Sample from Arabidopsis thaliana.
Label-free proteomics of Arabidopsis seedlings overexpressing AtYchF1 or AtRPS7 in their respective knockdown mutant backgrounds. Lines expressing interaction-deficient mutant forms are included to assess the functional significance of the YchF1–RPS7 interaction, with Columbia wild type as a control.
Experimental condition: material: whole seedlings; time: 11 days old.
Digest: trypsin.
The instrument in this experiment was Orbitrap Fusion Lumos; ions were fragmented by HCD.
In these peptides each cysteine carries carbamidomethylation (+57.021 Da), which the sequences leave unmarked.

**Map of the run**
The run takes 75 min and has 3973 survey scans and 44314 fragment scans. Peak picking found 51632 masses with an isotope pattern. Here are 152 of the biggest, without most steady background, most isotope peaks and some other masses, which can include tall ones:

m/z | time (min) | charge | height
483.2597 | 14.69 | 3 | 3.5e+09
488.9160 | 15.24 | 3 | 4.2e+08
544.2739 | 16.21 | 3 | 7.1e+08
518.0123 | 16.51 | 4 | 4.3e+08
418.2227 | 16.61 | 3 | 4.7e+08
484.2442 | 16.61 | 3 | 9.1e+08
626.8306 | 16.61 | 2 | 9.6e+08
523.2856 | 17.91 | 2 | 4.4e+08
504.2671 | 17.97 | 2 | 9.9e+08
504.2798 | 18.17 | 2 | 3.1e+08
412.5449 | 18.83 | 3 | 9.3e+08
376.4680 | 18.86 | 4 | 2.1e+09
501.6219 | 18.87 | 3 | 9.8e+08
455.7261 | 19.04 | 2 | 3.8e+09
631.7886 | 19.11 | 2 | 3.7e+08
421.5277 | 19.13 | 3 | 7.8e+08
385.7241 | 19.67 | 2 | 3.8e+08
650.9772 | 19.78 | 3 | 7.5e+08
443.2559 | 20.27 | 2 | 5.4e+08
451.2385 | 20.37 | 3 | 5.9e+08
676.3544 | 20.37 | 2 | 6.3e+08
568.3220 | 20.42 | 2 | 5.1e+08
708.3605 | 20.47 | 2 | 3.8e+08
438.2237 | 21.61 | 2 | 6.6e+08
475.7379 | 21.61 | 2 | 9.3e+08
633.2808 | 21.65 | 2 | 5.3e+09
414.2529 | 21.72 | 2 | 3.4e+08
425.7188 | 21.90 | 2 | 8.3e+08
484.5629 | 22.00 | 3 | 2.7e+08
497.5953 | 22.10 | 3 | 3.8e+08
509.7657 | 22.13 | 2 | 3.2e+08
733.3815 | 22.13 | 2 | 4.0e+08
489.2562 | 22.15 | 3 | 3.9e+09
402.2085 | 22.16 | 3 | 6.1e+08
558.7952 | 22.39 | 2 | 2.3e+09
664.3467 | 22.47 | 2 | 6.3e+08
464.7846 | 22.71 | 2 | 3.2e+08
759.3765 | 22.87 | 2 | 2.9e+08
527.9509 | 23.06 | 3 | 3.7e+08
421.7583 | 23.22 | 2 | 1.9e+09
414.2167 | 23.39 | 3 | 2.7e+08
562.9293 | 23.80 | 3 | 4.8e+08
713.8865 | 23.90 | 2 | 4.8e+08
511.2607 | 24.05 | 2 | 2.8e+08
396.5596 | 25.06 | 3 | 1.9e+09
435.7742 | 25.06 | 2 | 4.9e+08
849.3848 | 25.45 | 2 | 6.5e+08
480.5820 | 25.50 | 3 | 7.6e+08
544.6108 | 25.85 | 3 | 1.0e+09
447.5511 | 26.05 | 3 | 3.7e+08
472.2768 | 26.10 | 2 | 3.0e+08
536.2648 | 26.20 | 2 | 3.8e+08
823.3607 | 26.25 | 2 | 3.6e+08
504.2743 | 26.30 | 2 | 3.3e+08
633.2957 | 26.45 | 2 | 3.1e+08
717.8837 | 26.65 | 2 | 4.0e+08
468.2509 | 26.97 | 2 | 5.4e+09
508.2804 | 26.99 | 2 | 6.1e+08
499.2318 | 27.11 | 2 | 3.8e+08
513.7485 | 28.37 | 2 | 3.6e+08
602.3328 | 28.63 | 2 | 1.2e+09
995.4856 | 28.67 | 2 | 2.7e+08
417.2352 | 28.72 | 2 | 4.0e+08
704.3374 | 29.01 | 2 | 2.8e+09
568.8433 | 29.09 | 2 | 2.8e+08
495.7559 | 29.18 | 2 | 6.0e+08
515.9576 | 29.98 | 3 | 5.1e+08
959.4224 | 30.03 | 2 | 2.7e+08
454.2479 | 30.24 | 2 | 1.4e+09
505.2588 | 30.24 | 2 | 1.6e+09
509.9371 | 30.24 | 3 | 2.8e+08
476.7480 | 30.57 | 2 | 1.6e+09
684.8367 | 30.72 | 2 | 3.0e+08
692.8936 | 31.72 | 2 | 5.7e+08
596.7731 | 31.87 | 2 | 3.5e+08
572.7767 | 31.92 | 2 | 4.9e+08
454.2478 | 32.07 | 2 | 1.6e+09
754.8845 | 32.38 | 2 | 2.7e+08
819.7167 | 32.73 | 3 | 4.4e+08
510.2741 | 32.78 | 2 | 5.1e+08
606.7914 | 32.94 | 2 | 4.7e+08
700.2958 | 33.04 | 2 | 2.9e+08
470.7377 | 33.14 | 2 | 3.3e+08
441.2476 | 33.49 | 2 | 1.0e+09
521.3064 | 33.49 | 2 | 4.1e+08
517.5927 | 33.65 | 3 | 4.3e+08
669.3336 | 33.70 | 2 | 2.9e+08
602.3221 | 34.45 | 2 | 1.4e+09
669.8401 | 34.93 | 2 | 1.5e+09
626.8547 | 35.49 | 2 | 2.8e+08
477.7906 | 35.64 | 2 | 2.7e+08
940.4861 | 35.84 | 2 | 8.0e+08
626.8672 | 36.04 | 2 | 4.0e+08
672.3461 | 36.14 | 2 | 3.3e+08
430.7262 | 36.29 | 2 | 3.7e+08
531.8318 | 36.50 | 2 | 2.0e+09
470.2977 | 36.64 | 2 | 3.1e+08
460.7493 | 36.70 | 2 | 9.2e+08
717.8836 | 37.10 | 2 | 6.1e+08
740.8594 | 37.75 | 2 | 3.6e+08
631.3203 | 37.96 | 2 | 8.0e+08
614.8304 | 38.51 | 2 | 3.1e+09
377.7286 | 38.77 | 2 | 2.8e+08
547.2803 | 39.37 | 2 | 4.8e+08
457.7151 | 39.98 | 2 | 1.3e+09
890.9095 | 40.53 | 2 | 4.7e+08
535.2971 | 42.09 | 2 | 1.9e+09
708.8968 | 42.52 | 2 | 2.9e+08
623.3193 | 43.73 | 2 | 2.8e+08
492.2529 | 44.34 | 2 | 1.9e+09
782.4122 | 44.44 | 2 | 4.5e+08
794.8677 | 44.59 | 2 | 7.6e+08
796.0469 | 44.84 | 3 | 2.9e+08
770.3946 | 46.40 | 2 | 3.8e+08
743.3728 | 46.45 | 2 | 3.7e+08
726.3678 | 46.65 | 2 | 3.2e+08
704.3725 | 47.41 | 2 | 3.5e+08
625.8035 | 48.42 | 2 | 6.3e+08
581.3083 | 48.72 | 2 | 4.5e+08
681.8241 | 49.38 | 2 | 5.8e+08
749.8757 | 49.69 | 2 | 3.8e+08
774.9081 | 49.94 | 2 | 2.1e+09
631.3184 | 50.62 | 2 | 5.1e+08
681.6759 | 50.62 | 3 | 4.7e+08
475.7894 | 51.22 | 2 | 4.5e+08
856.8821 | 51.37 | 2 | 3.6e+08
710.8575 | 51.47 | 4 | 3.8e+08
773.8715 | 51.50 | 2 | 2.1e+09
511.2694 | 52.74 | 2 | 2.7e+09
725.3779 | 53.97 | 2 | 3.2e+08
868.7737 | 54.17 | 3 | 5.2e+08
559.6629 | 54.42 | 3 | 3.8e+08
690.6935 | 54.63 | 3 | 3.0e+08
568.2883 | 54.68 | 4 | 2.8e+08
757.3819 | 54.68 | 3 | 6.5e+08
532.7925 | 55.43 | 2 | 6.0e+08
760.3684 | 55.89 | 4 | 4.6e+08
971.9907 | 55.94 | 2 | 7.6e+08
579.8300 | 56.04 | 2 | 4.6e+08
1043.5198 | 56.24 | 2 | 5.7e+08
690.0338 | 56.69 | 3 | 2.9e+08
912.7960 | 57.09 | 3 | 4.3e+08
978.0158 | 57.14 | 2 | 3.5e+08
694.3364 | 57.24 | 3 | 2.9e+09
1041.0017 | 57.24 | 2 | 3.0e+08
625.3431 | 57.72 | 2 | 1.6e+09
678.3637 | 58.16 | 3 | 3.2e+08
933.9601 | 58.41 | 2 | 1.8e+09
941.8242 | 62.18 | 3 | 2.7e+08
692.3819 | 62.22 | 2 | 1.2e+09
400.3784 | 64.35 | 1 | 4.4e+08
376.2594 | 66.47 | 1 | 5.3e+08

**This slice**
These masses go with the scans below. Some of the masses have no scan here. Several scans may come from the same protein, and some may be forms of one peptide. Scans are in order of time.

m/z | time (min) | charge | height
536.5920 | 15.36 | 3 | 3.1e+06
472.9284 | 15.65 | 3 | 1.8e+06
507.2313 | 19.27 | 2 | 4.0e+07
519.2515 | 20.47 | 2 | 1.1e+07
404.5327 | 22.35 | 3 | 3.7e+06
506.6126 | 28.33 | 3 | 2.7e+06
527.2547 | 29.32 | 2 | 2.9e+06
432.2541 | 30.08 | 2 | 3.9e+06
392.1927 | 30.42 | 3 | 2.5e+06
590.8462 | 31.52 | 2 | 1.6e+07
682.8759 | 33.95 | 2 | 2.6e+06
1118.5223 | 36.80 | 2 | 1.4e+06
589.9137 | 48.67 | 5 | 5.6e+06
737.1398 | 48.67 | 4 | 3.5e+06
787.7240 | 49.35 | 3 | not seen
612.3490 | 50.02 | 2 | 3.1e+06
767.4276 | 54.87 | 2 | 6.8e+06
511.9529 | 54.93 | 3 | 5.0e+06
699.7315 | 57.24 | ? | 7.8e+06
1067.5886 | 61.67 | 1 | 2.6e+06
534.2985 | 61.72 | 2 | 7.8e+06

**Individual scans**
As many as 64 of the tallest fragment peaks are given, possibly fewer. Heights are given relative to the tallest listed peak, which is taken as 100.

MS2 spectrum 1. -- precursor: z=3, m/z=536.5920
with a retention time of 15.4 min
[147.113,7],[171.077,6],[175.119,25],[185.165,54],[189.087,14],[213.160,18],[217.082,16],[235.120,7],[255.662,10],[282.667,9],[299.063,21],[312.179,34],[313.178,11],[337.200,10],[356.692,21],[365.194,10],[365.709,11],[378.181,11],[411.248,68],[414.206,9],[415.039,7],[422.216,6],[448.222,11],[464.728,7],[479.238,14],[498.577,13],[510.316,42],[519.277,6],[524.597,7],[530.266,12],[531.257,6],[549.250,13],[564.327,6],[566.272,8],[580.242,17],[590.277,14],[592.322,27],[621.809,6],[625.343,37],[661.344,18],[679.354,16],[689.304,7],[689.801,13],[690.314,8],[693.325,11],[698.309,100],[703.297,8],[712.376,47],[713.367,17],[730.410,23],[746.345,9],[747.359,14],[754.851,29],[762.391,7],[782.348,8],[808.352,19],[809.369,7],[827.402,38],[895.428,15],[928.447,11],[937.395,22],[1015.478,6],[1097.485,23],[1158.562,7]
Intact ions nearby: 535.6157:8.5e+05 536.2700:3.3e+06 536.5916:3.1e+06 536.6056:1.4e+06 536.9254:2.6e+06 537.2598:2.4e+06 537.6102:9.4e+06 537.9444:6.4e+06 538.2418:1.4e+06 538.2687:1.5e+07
Ions assigned: 147.11 = y1 +K, 378.18 = y3 +CA, 580.24 = y5 +SD, 693.33 = y6 +L, 808.35 = y7 +D, 937.40 = y8 +E, 590.28 = y10++ +NK, 698.31 = y12++ +SE, 754.85 = y13++ +L, 213.16 = b2 +VL, 689.30 = y12-H2O++, 689.80 = y12-NH3++, 185.17 = a2
Best match: VLSENKEDLSDCAK (0.99)
Likely co-fragmented peptide: IGGHGGLSTDSDVVHR, 3+, precursor 536.27. Ions: 175.12 = y1, 312.18 = y2, 365.19 = b4, 411.25 = y3, 422.22 = b5, 479.24 = b6, 510.32 = y4, 592.32 = b7, 625.34 = y5, 679.35 = b8, 712.38 = y6, 827.40 = y7, 895.43 = b10, 928.45 = y8, 1015.48 = y9, 1097.49 = b12

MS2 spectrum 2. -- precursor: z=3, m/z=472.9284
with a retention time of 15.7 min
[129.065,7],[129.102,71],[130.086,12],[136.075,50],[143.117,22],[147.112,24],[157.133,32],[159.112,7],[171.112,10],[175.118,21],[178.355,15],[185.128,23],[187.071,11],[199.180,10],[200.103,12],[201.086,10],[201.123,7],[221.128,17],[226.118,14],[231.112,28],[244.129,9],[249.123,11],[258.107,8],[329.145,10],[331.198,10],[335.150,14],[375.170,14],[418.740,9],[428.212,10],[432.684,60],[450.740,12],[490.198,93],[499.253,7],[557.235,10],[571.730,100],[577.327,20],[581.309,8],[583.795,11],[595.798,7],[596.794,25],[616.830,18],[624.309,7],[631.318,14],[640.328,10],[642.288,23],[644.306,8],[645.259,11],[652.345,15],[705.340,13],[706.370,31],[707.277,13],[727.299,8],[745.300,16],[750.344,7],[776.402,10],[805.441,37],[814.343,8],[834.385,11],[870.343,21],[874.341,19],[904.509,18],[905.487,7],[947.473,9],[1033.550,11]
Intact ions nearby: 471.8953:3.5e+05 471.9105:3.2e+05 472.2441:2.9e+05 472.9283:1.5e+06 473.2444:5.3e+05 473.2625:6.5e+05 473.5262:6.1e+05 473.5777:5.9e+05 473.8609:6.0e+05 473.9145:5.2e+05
Ions assigned: 147.11 = y1 +K, 577.33 = y6, 706.37 = y7 +E, 805.44 = y8 +V, 904.51 = y9 +V, 1033.55 = y10 +E, 581.31 = y12++ +GA, 616.83 = y13++ +A, 652.35 = y14++ +A, 185.13 = b2 +IA, 129.10 = y1-H2O, 130.09 = y1-NH3, 157.13 = a2, 200.10 = int(AAG), 258.11 = int(GAE), 329.15 = int(AGAE)
Best match: IAAGAEVVESGTGKK (0.99)

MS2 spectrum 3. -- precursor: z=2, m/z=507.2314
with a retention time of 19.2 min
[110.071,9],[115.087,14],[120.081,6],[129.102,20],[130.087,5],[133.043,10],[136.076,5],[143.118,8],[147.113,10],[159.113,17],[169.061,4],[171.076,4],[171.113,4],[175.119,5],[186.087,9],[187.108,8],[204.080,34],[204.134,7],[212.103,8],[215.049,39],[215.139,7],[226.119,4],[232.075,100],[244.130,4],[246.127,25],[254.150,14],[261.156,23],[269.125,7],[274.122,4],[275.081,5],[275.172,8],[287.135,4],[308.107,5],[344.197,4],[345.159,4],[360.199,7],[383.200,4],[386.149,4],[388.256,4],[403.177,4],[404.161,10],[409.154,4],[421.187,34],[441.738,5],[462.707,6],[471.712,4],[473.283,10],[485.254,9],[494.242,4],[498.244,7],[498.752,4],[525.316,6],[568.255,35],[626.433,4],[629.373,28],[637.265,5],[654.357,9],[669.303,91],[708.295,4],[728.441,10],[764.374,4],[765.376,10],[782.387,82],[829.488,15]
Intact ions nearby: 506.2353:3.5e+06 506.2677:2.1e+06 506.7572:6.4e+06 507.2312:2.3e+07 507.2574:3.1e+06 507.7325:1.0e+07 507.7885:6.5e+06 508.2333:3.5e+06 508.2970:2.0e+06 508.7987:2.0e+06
Ions assigned: 147.11 = y1 +K, 261.16 = y2 +N, 421.19 = y3 +C, 568.26 = y4 +F, 669.30 = y5 +T, 782.39 = y6 +I, 471.71 = y7++ +C, 232.08 = b2 +AC, 345.16 = b3 +I, 129.10 = y1-H2O, 130.09 = y1-NH3, 244.13 = y2-NH3, 403.18 = y3-H2O, 404.16 = y3-NH3, 764.37 = y6-H2O, 462.71 = y7-H2O++, 204.08 = a2, 215.14 = int(IT), 246.13 = int(CI-CO), 274.12 = int(CI), 275.08 = int(CN), 308.11 = int(FC), 409.15 = int(TFC), 120.08 = Imm-F, 133.04 = Imm-C(cam)
Best match: ACITFCNK (0.99)
Likely co-fragmented peptide: GQTVGVIGAGR, 2+, precursor 507.79. Ions: 175.12 = y1, 186.09 = b2, 287.14 = b3, 360.20 = y4, 473.28 = y5, 629.37 = y7, 728.44 = y8, 829.49 = y9

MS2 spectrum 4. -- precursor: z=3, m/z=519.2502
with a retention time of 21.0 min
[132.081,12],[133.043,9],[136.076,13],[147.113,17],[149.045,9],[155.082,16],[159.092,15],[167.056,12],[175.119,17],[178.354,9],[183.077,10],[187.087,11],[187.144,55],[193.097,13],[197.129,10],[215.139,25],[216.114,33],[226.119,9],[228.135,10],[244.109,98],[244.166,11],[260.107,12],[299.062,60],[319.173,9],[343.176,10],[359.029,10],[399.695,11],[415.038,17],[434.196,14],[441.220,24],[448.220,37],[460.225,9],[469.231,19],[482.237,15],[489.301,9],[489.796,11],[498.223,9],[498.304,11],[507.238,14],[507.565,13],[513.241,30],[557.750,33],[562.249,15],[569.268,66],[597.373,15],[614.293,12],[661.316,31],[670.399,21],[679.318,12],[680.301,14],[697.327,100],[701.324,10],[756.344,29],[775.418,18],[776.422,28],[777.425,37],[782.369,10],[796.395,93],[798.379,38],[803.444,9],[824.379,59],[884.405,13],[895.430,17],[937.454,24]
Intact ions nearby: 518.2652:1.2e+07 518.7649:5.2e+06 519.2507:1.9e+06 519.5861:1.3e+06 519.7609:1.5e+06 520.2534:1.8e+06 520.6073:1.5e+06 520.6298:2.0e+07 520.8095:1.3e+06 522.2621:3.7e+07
Ions assigned: 147.11 = y1 +K, 701.32 = y6, 798.38 = y7 +P, 399.70 = y7++, 895.43 = y8 +P, 448.22 = y8++, 562.25 = b4, 661.32 = b5 +V, 193.10 = b3-NH3++, 133.04 = Imm-C(cam), 136.08 = Imm-Y
Best match: KCLCVPPGYYGNK (0.90)

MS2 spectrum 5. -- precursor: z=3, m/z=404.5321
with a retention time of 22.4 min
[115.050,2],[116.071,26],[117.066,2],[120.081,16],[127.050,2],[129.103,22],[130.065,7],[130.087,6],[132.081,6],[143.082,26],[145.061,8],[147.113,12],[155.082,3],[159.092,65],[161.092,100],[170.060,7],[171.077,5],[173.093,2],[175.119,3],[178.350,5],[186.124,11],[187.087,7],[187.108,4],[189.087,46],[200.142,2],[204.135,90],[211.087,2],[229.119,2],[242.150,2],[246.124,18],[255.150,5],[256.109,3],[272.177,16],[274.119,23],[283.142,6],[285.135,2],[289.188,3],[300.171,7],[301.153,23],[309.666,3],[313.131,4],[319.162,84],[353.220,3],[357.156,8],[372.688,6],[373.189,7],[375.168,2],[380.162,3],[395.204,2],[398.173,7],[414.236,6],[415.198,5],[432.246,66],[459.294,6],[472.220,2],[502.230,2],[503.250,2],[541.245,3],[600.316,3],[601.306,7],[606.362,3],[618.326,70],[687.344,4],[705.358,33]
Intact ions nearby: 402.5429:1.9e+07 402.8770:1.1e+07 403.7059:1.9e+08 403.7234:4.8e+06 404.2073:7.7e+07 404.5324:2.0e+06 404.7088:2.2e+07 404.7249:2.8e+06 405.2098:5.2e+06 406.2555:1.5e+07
Ions assigned: 175.12 = y1 +R, 503.25 = y4 +DVN, 186.12 = b2 +KG, 300.17 = b3 +N, 283.14 = b3-NH3, 272.18 = a3, 120.08 = Imm-F
Best match: KGNFDFDVNR (0.85) or something else (0.15)
Likely co-fragmented peptide: TSWLDGK, 2+, precursor 403.71. Ions: 147.11 = y1, 189.09 = b2, 204.14 = y2, 319.16 = y3, 375.17 = b3, 432.25 = y4, 618.33 = y5, 705.36 = y6

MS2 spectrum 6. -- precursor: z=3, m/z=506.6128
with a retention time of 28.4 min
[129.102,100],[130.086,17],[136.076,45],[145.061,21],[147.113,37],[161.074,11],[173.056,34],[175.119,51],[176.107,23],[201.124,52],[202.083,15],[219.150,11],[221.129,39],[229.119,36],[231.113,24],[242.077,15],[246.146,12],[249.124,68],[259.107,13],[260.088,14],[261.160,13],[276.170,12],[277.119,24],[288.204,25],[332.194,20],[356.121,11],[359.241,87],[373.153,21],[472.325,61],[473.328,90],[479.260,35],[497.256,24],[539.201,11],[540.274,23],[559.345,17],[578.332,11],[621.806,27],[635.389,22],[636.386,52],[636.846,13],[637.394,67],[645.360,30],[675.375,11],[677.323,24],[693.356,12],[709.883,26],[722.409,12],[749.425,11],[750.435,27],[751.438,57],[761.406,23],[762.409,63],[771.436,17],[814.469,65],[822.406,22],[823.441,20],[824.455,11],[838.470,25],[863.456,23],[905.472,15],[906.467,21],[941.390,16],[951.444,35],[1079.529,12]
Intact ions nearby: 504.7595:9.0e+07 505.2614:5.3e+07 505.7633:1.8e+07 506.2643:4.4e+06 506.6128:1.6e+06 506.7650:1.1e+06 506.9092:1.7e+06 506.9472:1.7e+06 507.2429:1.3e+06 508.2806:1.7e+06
Ions assigned: 147.11 = y1 +K, 559.35 = y5, 814.47 = y8 +PSA, 645.36 = y12++, 709.88 = y13++ +E, 229.12 = b2 +VE, 129.10 = y1-H2O, 130.09 = y1-NH3, 636.85 = y12-NH3++, 201.12 = a2
Best match: VEEAFKPSAELAVK (0.90)

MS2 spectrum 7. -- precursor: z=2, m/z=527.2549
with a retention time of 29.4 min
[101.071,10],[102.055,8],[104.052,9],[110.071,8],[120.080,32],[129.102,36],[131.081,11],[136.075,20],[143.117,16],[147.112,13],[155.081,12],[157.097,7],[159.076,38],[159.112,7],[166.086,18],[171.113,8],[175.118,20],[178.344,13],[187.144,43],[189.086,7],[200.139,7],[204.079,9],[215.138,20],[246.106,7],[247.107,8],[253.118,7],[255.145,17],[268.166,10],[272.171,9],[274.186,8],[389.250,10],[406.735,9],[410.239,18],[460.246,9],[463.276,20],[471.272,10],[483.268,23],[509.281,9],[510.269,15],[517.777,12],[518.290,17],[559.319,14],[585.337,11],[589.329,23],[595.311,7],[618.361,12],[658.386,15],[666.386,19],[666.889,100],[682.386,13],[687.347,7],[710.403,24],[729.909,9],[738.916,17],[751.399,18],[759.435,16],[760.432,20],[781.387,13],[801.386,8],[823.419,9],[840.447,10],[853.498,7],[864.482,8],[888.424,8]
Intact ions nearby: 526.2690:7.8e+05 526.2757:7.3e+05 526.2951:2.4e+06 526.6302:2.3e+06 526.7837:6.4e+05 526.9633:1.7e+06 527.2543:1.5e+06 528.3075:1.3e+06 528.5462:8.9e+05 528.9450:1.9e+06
Ions assigned: 166.09 = y1 +F, 253.12 = y2 +S, 471.27 = b4, 687.35 = b6 +SE, 801.39 = b7 +N, 888.42 = b8 +S, 102.06 = Imm-E, 120.08 = Imm-F
Best match: KGWVSENSF (0.90)

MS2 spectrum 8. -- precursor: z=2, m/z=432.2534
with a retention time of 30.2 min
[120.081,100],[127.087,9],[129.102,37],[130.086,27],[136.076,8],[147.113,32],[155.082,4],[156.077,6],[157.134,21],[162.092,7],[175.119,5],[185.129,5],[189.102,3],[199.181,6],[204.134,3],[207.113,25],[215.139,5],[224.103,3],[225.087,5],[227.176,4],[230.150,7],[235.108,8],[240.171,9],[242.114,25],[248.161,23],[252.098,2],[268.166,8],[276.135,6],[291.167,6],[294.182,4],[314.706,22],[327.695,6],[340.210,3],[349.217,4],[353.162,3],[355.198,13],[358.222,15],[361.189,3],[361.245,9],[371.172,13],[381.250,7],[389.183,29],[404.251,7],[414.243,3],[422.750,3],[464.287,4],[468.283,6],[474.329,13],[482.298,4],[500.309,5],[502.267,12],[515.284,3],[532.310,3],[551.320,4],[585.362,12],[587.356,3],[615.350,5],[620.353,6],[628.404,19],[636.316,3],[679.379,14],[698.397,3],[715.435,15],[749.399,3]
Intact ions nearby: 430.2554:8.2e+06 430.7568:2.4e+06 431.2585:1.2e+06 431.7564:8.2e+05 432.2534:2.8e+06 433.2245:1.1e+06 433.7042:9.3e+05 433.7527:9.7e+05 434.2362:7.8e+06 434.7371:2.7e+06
Ions assigned: 147.11 = y1 +K, 204.13 = y2 +G, 291.17 = y3 +S, 404.25 = y4 +L, 532.31 = y5 +Q, 679.38 = y6 +F, 185.13 = b2 +AI, 129.10 = y1-H2O, 130.09 = y1-NH3, 515.28 = y5-NH3, 157.13 = a2, 120.08 = Imm-F
Best match: AIFQLSGK (0.99)

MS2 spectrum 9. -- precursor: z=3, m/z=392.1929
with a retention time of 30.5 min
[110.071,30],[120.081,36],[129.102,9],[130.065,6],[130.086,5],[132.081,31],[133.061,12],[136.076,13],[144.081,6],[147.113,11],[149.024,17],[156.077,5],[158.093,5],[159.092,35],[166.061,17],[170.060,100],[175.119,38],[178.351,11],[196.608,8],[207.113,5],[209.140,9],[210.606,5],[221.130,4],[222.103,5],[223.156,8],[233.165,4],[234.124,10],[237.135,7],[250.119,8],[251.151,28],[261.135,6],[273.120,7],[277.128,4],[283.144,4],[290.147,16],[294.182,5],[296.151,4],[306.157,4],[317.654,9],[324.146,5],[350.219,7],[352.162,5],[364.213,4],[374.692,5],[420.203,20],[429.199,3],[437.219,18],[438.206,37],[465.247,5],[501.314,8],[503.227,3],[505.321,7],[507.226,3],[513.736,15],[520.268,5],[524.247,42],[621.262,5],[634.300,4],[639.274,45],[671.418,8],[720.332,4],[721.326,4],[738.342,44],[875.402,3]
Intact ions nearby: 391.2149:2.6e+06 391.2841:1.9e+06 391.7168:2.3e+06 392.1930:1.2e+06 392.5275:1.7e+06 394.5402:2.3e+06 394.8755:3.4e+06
Ions assigned: 175.12 = y1 +R, 290.15 = y2 +D, 437.22 = y3 +F, 524.25 = y4 +S, 639.27 = y5 +D, 875.40 = y7 +HV, 438.21 = y7++, 158.09 = y1-NH3, 273.12 = y2-NH3, 507.23 = y4-NH3, 621.26 = y5-H2O, 429.20 = y7-H2O++, 209.14 = int(HV-CO), 223.16 = int(IH-CO), 237.14 = int(HV), 251.15 = int(IH), 350.22 = int(IHV), 352.16 = int(HVD), 465.25 = int(IHVD), 110.07 = Imm-H, 120.08 = Imm-F, 159.09 = Imm-W
Best match: WIHVDSFDR (0.99)

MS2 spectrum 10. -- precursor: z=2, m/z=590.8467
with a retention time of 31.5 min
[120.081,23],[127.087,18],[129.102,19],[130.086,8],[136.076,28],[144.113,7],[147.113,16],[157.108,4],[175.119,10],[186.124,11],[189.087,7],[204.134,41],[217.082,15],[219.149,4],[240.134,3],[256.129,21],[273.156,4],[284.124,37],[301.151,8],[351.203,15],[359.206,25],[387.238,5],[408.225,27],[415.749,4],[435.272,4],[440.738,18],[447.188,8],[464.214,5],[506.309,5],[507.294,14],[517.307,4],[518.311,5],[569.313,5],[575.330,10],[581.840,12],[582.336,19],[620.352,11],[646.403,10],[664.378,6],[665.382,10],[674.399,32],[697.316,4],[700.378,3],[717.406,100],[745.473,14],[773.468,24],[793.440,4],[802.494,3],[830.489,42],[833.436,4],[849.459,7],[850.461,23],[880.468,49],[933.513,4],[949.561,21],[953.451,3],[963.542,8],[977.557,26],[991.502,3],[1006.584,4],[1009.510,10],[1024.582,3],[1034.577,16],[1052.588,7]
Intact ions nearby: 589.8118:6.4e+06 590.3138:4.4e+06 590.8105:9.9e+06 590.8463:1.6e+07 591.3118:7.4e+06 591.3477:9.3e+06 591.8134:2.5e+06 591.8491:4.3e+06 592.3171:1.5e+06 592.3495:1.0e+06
Ions assigned: 147.11 = y1 +K, 204.13 = y2 +G, 351.20 = y3 +F, 408.23 = y4 +G, 507.29 = y5 +V, 1024.58 = y10, 575.33 = b5, 674.40 = b6 +V, 773.47 = b7 +V, 387.24 = b7++, 830.49 = b8 +G, 415.75 = b8++, 977.56 = b9 +F, 1034.58 = b10 +G, 129.10 = y1-H2O, 130.09 = y1-NH3, 186.12 = y2-H2O, 646.40 = a6, 745.47 = a7, 802.49 = a8, 949.56 = a9, 1006.58 = a10, 581.84 = precursor-H2O++, 582.34 = precursor-NH3++, 120.08 = Imm-F
Best match: RFVTAVVGFGK (0.99)

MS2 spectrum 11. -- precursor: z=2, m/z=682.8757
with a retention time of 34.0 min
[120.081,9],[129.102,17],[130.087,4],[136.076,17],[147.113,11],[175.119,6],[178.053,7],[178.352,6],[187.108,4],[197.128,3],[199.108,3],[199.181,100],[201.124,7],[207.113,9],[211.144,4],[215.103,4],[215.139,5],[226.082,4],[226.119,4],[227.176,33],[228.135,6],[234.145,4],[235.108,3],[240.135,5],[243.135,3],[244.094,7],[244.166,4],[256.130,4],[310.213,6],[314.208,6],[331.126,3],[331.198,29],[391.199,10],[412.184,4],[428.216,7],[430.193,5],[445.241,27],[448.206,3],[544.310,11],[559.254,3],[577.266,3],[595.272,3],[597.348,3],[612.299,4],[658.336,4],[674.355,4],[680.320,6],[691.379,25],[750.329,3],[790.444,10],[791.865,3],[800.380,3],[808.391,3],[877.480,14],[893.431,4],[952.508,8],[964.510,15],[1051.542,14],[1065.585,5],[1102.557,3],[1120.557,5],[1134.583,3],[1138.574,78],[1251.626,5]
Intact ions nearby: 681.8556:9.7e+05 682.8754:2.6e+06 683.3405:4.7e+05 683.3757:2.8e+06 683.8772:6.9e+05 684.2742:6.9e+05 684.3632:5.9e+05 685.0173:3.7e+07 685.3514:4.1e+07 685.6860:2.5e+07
Ions assigned: 147.11 = y1 +K, 234.15 = y2 +S, 331.20 = y3 +P, 445.24 = y4 +N, 544.31 = y5 +V, 691.38 = y6 +F, 790.44 = y7 +V, 877.48 = y8 +S, 964.51 = y9 +S, 1051.54 = y10 +S, 1138.57 = y11 +S, 227.18 = b2 +LI, 314.21 = b3 +S, 129.10 = y1-H2O, 130.09 = y1-NH3, 428.22 = y4-NH3, 1120.56 = y11-H2O, 199.18 = a2, 674.36 = precursor-NH3++, 187.11 = int(SV), 201.12 = int(IS), 120.08 = Imm-F
Best match: LISSSSVFVNPSK (0.99)

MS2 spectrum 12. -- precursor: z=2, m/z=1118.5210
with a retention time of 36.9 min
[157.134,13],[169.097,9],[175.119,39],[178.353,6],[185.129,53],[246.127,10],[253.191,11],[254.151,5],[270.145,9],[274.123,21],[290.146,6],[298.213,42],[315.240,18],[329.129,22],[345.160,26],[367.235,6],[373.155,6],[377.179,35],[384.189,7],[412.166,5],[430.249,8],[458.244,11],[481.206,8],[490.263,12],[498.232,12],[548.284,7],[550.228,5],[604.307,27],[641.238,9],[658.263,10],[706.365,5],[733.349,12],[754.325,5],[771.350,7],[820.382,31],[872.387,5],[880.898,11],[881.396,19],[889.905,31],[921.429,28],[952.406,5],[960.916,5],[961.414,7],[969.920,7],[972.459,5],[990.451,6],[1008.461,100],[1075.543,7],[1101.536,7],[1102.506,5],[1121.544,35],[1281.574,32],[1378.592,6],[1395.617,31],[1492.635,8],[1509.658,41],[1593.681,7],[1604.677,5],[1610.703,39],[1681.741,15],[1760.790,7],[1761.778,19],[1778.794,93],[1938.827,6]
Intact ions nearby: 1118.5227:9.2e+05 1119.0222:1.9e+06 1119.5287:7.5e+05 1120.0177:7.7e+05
Ions assigned: 175.12 = y1 +R, 290.15 = y2 +D, 377.18 = y3 +S, 490.26 = y4 +I, 604.31 = y5 +N, 733.35 = y6 +E, 820.38 = y7 +S, 921.43 = y8 +T, 1008.46 = y9 +S, 1121.54 = y10 +I, 1281.57 = y11 +C, 1395.62 = y12 +N, 1509.66 = y13 +N, 1610.70 = y14 +T, 1681.74 = y15 +A, 1778.79 = y16 +P, 889.91 = y16++, 1938.83 = y17 +C, 969.92 = y17++, 185.13 = b2 +LA, 298.21 = b3 +L, 458.24 = b4 +C, 990.45 = y9-H2O, 1378.59 = y12-NH3, 1492.64 = y13-NH3, 1593.68 = y14-NH3, 1760.79 = y16-H2O, 1761.78 = y16-NH3, 880.90 = y16-H2O++, 881.40 = y16-NH3++, 960.92 = y17-H2O++, 961.41 = y17-NH3++, 157.13 = a2, 430.25 = a4, 169.10 = int(PA), 246.13 = int(LC-CO), 270.15 = int(PAT), 274.12 = int(LC), 329.13 = int(CPA), 345.16 = int(ALC), 384.19 = int(PATN), 498.23 = int(PATNN), 658.26 = int(PATNNC)
Best match: LALCPATNNCISTSENISDR (0.99)

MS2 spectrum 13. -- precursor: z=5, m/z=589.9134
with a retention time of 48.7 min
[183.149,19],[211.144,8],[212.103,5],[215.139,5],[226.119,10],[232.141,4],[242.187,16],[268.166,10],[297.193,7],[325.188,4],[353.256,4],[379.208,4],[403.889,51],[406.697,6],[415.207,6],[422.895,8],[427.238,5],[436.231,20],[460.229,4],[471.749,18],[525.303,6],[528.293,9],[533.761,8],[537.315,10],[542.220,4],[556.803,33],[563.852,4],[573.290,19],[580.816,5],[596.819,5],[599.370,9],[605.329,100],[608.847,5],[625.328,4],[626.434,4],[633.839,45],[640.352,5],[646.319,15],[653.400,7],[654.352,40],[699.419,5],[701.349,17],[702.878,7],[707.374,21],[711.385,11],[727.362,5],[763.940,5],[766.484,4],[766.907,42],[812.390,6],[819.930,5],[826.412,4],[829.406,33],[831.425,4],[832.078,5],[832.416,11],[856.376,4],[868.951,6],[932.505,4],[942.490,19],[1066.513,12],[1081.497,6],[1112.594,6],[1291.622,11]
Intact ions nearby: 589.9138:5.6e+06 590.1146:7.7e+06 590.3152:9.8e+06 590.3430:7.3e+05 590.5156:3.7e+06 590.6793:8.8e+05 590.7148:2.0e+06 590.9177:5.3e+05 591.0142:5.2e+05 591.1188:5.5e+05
Ions assigned: 232.14 = y2 +GR, 379.21 = y3 +F, 436.23 = y4 +G, 573.29 = y5 +H, 701.35 = y6 +Q, 829.41 = y7 +Q, 415.21 = y7++, 942.49 = y8 +I, 471.75 = y8++, 528.29 = y9++ +L, 1112.59 = y10 +G, 556.80 = y10++, 605.33 = y11++ +P, 403.89 = y11+++, 633.84 = y12++ +G, 422.90 = y12+++, 707.37 = y13++ +F, 819.93 = y15++ +PQ, 727.36 = y19+++, 832.08 = y23+++, 242.19 = b2 +IK, 653.40 = b7, 766.48 = b8 +I, 580.82 = b11++ +PHC, 654.35 = b12++ +F, 702.88 = b13++ +P, 766.91 = b14++ +Q, 868.95 = b16++ +FG, 406.70 = y7-NH3++, 596.82 = y11-NH3++, 625.33 = y12-NH3++, 183.15 = int(PI-CO), 211.14 = int(PI), 212.10 = int(GPG), 226.12 = int(PQ), 268.17 = int(GIP), 325.19 = int(GGIP), 525.30 = int(PISGGI), 542.22 = int(PHCF), 832.42 = y23+++ isotope
Best match: IKPISGGIPHCFPQFGPGLIQQHGFGR (0.99)

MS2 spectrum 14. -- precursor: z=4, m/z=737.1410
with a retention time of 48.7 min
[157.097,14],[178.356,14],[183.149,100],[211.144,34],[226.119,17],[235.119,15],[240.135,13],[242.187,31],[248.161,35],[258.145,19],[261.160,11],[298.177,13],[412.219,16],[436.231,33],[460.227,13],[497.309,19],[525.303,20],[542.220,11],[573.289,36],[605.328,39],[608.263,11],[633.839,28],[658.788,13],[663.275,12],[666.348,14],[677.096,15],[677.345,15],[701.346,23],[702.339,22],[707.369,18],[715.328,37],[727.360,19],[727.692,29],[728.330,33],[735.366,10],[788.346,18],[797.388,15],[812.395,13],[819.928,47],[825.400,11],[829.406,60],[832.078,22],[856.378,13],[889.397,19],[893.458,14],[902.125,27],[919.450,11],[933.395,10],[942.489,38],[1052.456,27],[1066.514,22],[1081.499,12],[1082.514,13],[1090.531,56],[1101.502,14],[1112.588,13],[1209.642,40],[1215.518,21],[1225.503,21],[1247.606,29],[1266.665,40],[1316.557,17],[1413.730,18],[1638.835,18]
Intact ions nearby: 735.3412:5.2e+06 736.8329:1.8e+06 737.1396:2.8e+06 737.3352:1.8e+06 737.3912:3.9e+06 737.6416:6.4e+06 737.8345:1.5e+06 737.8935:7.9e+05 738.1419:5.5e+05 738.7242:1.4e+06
Same neutral mass as scan 13, in a different charge state and at about the same time. Shared peaks include scan 13's y8, y10, y11++, y12++, y13++, y15++, y19+++ and y23+++.
Ions assigned: 436.23 = y4, 573.29 = y5 +H, 701.35 = y6 +Q, 829.41 = y7 +Q, 942.49 = y8 +I, 1112.59 = y10 +GL, 1209.64 = y11 +P, 605.33 = y11++, 1266.67 = y12 +G, 633.84 = y12++, 1413.73 = y13 +F, 707.37 = y13++, 1638.84 = y15 +PQ, 819.93 = y15++, 893.46 = y16++ +F, 1090.53 = y19++ +PHC, 727.36 = y19+++, 1247.61 = y23++, 832.08 = y23+++, 902.13 = y25+++ +PI, 242.19 = b2 +IK, 183.15 = int(PI-CO), 211.14 = int(PI), 226.12 = int(PQ), 235.12 = int(PH), 240.14 = int(ISG-H2O), 258.15 = int(ISG), 298.18 = int(PIS), 412.22 = int(PISGG), 525.30 = int(PISGGI), 542.22 = int(PHCF), 727.69 = y19+++ isotope
Best match: IKPISGGIPHCFPQFGPGLIQQHGFGR (0.99)

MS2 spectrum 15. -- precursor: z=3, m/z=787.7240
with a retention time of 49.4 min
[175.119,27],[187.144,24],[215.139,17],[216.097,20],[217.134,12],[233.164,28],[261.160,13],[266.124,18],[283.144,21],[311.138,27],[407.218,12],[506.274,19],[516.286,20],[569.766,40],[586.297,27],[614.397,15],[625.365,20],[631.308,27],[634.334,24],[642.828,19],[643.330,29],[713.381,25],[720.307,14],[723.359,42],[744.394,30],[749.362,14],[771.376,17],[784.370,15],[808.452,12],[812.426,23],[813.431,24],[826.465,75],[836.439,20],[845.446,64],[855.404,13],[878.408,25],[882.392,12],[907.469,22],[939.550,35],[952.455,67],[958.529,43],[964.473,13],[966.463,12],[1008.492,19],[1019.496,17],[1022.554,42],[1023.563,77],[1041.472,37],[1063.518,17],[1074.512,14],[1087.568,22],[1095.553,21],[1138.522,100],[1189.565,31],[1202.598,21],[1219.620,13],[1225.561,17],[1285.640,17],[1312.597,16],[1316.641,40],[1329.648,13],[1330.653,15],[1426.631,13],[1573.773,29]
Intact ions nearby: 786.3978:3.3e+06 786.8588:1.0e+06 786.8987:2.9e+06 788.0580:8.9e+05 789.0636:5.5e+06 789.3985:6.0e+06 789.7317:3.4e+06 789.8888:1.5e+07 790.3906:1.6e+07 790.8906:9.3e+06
Ions assigned: 175.12 = y1 +R, 586.30 = y4 +TYF, 723.36 = y5 +H, 836.44 = y6 +L, 907.47 = y7 +A, 1095.55 = y9 +ST, 1329.65 = y11 +SF, 1573.77 = y13 +PF, 966.46 = y16++ +DDK, 215.14 = b2 +IT, 187.14 = a2, 1330.65 = y11 isotope
Best match: ITNTDDKPFSFSTALHTYFR (0.99)

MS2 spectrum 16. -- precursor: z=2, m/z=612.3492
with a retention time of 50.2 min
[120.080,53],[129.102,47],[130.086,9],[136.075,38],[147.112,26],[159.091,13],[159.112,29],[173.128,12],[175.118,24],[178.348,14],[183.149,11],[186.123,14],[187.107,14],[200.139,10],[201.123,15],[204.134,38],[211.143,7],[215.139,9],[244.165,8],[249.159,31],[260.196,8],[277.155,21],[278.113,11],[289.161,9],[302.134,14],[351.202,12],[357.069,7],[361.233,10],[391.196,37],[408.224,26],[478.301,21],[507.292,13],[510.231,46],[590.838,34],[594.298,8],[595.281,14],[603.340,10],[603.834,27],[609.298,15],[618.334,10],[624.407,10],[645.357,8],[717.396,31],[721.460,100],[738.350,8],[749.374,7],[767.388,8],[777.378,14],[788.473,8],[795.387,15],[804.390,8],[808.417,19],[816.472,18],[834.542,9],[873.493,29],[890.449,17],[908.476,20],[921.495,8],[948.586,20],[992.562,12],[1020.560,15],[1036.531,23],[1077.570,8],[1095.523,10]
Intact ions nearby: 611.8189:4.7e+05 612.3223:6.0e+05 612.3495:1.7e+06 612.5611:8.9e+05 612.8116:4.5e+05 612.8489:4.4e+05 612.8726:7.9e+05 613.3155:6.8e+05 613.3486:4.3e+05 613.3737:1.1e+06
Compared with scan 10, the neutral mass is about 43.00 Da heavier. The peaks in common include that scan's y1, y2, y3, y4 and y5. Shifted by that mass: that scan's b5 to 618.33, b6 to 717.40, b7 to 816.47, b8 to 873.49, b9 to 1020.56.
Ions assigned: 147.11 = y1 +K, 204.13 = y2 +G, 351.20 = y3 +F, 408.22 = y4 +G, 507.29 = y5 +V, 618.33 = b5, 717.40 = b6 +V, 816.47 = b7 +V, 873.49 = b8 +G, 1020.56 = b9 +F, 129.10 = y1-H2O, 130.09 = y1-NH3, 186.12 = y2-H2O, 187.11 = y2-NH3, 391.20 = y4-NH3, 788.47 = a7, 992.56 = a9, 603.34 = precursor-H2O++, 603.83 = precursor-NH3++, 120.08 = Imm-F
Best match: (+43.01)-RFVTAVVGFGK (0.60) or something else (0.40)

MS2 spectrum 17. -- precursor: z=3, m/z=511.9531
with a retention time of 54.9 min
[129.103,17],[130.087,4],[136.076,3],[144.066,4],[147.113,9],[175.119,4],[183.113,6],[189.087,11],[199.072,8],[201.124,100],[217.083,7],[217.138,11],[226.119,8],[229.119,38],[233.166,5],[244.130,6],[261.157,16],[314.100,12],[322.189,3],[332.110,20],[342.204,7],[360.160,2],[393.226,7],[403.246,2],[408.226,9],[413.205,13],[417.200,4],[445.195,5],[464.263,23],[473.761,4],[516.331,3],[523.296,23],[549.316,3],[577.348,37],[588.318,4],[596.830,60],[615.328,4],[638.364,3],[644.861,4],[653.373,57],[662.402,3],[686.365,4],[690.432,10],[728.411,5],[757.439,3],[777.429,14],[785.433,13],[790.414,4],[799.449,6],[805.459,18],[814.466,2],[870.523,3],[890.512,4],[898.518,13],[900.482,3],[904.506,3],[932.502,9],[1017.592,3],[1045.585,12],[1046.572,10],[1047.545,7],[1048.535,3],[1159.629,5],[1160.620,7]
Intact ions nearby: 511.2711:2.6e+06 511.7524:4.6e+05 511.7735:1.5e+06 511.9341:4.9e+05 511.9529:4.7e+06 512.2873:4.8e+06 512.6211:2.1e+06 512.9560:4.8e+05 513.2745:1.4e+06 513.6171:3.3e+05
Ions assigned: 147.11 = y1 +K, 261.16 = y2 +N, 408.23 = y3 +F, 790.41 = y7, 473.76 = y8++ +R, 1045.59 = y9 +V, 523.30 = y9++, 596.83 = y10++ +F, 653.37 = y11++ +L, 229.12 = b2 +DL, 342.20 = b3 +L, 129.10 = y1-H2O, 130.09 = y1-NH3, 244.13 = y2-NH3, 588.32 = y10-NH3++, 644.86 = y11-NH3++, 201.12 = a2, 403.25 = int(FVR), 516.33 = int(LFVR)
Best match: DLLFVRPDAVFNK (0.99)

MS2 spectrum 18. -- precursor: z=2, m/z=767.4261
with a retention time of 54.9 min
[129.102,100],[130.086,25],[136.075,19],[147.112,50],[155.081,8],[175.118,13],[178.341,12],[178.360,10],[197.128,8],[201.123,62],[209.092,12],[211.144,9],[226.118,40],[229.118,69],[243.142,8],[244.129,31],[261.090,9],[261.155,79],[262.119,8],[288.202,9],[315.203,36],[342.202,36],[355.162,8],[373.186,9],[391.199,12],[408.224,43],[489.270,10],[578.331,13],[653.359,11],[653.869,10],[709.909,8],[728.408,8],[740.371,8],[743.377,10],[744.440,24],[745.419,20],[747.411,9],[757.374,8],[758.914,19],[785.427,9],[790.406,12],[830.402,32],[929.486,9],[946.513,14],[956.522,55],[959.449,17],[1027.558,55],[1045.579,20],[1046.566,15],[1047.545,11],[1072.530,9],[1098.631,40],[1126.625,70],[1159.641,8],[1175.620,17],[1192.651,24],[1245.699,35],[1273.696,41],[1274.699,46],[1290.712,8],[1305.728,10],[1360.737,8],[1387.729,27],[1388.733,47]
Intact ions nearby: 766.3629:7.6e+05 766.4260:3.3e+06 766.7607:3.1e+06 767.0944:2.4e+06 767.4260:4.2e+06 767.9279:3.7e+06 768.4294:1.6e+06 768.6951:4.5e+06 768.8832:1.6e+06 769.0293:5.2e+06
Same neutral mass as scan 17, at another charge and at about the same time. Recurring here: that scan's b2, b3, y1, y2, y3, y7 and y9.
Ions assigned: 147.11 = y1 +K, 261.16 = y2 +N, 408.22 = y3 +F, 578.33 = y5 +AV, 790.41 = y7 +PD, 946.51 = y8 +R, 1045.58 = y9 +V, 1192.65 = y10 +F, 1305.73 = y11 +L, 709.91 = y12++ +L, 229.12 = b2 +DL, 342.20 = b3 +L, 489.27 = b4 +F, 744.44 = b6 +VR, 956.52 = b8 +PD, 1027.56 = b9 +A, 1126.63 = b10 +V, 1273.70 = b11 +F, 1387.73 = b12 +N, 129.10 = y1-H2O, 130.09 = y1-NH3, 244.13 = y2-NH3, 391.20 = y3-NH3, 929.49 = y8-NH3, 1175.62 = y10-NH3, 201.12 = a2, 1098.63 = a10, 1245.70 = a11, 758.91 = precursor-NH3++, 262.12 = int(FN), 1274.70 = b11 isotope
Best match: DLLFVRPDAVFNK (0.99)

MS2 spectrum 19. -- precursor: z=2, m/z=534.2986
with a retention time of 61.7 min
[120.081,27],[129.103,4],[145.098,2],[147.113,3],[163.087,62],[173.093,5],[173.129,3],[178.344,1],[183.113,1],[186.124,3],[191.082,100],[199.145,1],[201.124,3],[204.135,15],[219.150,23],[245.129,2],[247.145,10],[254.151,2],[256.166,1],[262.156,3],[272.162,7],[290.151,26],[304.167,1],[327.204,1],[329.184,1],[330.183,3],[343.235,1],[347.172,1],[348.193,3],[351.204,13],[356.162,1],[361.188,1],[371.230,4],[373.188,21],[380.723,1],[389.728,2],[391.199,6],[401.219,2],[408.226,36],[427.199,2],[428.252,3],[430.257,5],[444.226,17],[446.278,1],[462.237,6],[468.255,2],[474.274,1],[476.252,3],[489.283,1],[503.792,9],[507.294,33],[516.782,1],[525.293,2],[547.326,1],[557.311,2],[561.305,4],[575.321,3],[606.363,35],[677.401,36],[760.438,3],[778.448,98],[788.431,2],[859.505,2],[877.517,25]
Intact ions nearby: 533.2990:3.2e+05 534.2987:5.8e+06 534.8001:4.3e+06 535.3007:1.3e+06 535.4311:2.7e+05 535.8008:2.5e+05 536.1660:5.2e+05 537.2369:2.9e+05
Compared with scan 10, this peptide measures about 113.10 Da lighter. The peaks in common include scan 10's y1, y2, y3, y4 and y5. Moved by the same mass: scan 10's b5 to 462.24 (b4 here), b6 to 561.31 (b5 here).
Ions assigned: 147.11 = y1 +K, 204.14 = y2 +G, 351.20 = y3 +F, 408.23 = y4 +G, 507.29 = y5 +V, 254.15 = y5++, 606.36 = y6 +V, 677.40 = y7 +A, 778.45 = y8 +T, 389.73 = y8++, 877.52 = y9 +V, 191.08 = b1 +(+43.01)-F, 290.15 = b2 +V, 391.20 = b3 +T, 462.24 = b4 +A, 561.31 = b5 +V, 129.10 = y1-H2O, 186.12 = y2-H2O, 760.44 = y8-H2O, 380.72 = y8-H2O++, 859.51 = y9-H2O, 430.26 = y9-H2O++, 373.19 = b3-H2O, 444.23 = b4-H2O, 163.09 = a1, 262.16 = a2, 525.29 = precursor-H2O++, 145.10 = int(TA-CO), 173.09 = int(TA), 173.13 = int(VT-CO), 183.11 = int(VT-H2O), 199.15 = int(VV), 201.12 = int(VT), 256.17 = int(VVG), 272.16 = int(VTA), 304.17 = int(VGF), 327.20 = int(AVVG), 361.19 = int(VGFG), 371.23 = int(VTAV), 120.08 = Imm-F
Best match: (+43.01)-FVTAVVGFGK (0.90)

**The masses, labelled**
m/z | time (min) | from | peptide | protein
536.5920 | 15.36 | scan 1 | VLSENKEDLSDCAK | P4H4
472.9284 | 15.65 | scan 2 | IAAGAEVVESGTGKK | At4g12130
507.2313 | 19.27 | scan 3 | ACITFCNK | GASA4
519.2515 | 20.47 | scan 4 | KCLCVPPGYYGNK | GASA4
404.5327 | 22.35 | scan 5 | KGNFDFDVNR | hypothetical protein (A0A384LPW6)
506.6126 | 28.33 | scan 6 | VEEAFKPSAELAVK | At4g12130
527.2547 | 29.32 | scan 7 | KGWVSENSF | hypothetical protein (A0A384LPW6)
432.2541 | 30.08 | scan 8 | AIFQLSGK | hypothetical protein (A0A384LPW6)
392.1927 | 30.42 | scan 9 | WIHVDSFDR | P4H4
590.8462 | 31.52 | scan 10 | RFVTAVVGFGK | RPS30A
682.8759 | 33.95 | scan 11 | LISSSSVFVNPSK | P4H4
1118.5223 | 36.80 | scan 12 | LALCPATNNCISTSENISDR | hypothetical protein (A0A384LPW6)
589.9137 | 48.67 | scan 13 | IKPISGGIPHCFPQFGPGLIQQHGFGR | glucose-6-phosphate 1-epimerase (Q9FJY6)
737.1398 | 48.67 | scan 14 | IKPISGGIPHCFPQFGPGLIQQHGFGR | glucose-6-phosphate 1-epimerase (Q9FJY6)
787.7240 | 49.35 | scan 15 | ITNTDDKPFSFSTALHTYFR | glucose-6-phosphate 1-epimerase (Q9FJY6)
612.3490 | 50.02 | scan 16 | (+43.01)-RFVTAVVGFGK (uncertain) | RPS30A, if the peptide is right
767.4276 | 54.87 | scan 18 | DLLFVRPDAVFNK | glucose-6-phosphate 1-epimerase (Q9FJY6)
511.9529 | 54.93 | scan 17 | DLLFVRPDAVFNK | glucose-6-phosphate 1-epimerase (Q9FJY6)
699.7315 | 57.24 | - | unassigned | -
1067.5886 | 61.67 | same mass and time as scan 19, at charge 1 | (+43.01)-FVTAVVGFGK | RPS30A
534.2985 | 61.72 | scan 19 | (+43.01)-FVTAVVGFGK | RPS30A

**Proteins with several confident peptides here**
- Scans 1, 9 and 11: 3 peptides of Probable prolyl 4-hydroxylase 4 (P4H4, Q8LAN3). These scans cover residues 24-36, 183-196 and 242-250 of its 298 residues.
- Scans 2 and 6: 2 peptides of Putative transferase At4g12130, mitochondrial (At4g12130, Q8L733). These scans cover residues 318-332 and 350-363 of its 393 residues.
- Scans 3 and 4: 2 peptides of Gibberellin-regulated protein 4 (GASA4, P46690). These scans cover residues 64-71 and 75-87 of its 106 residues.
- Scans 5, 7, 8 and 12: 4 peptides of hypothetical protein (At3g60810, A0A384LPW6). These scans cover residues 60-67, 80-99, 184-193 and 206-214 of its 214 residues.
- Scans 10 and 19: 2 peptides of Small ribosomal subunit protein eS30z/eS30y/eS30x (RPS30A, P49689). These scans cover residues 43-53 of its 62 residues. Scan 16 may belong here too.
- Scans 13, 14, 15, 17 and 18: 3 peptides of glucose-6-phosphate 1-epimerase (At5g66530, Q9FJY6). These scans cover residues 77-116 and 171-190 of its 307 residues.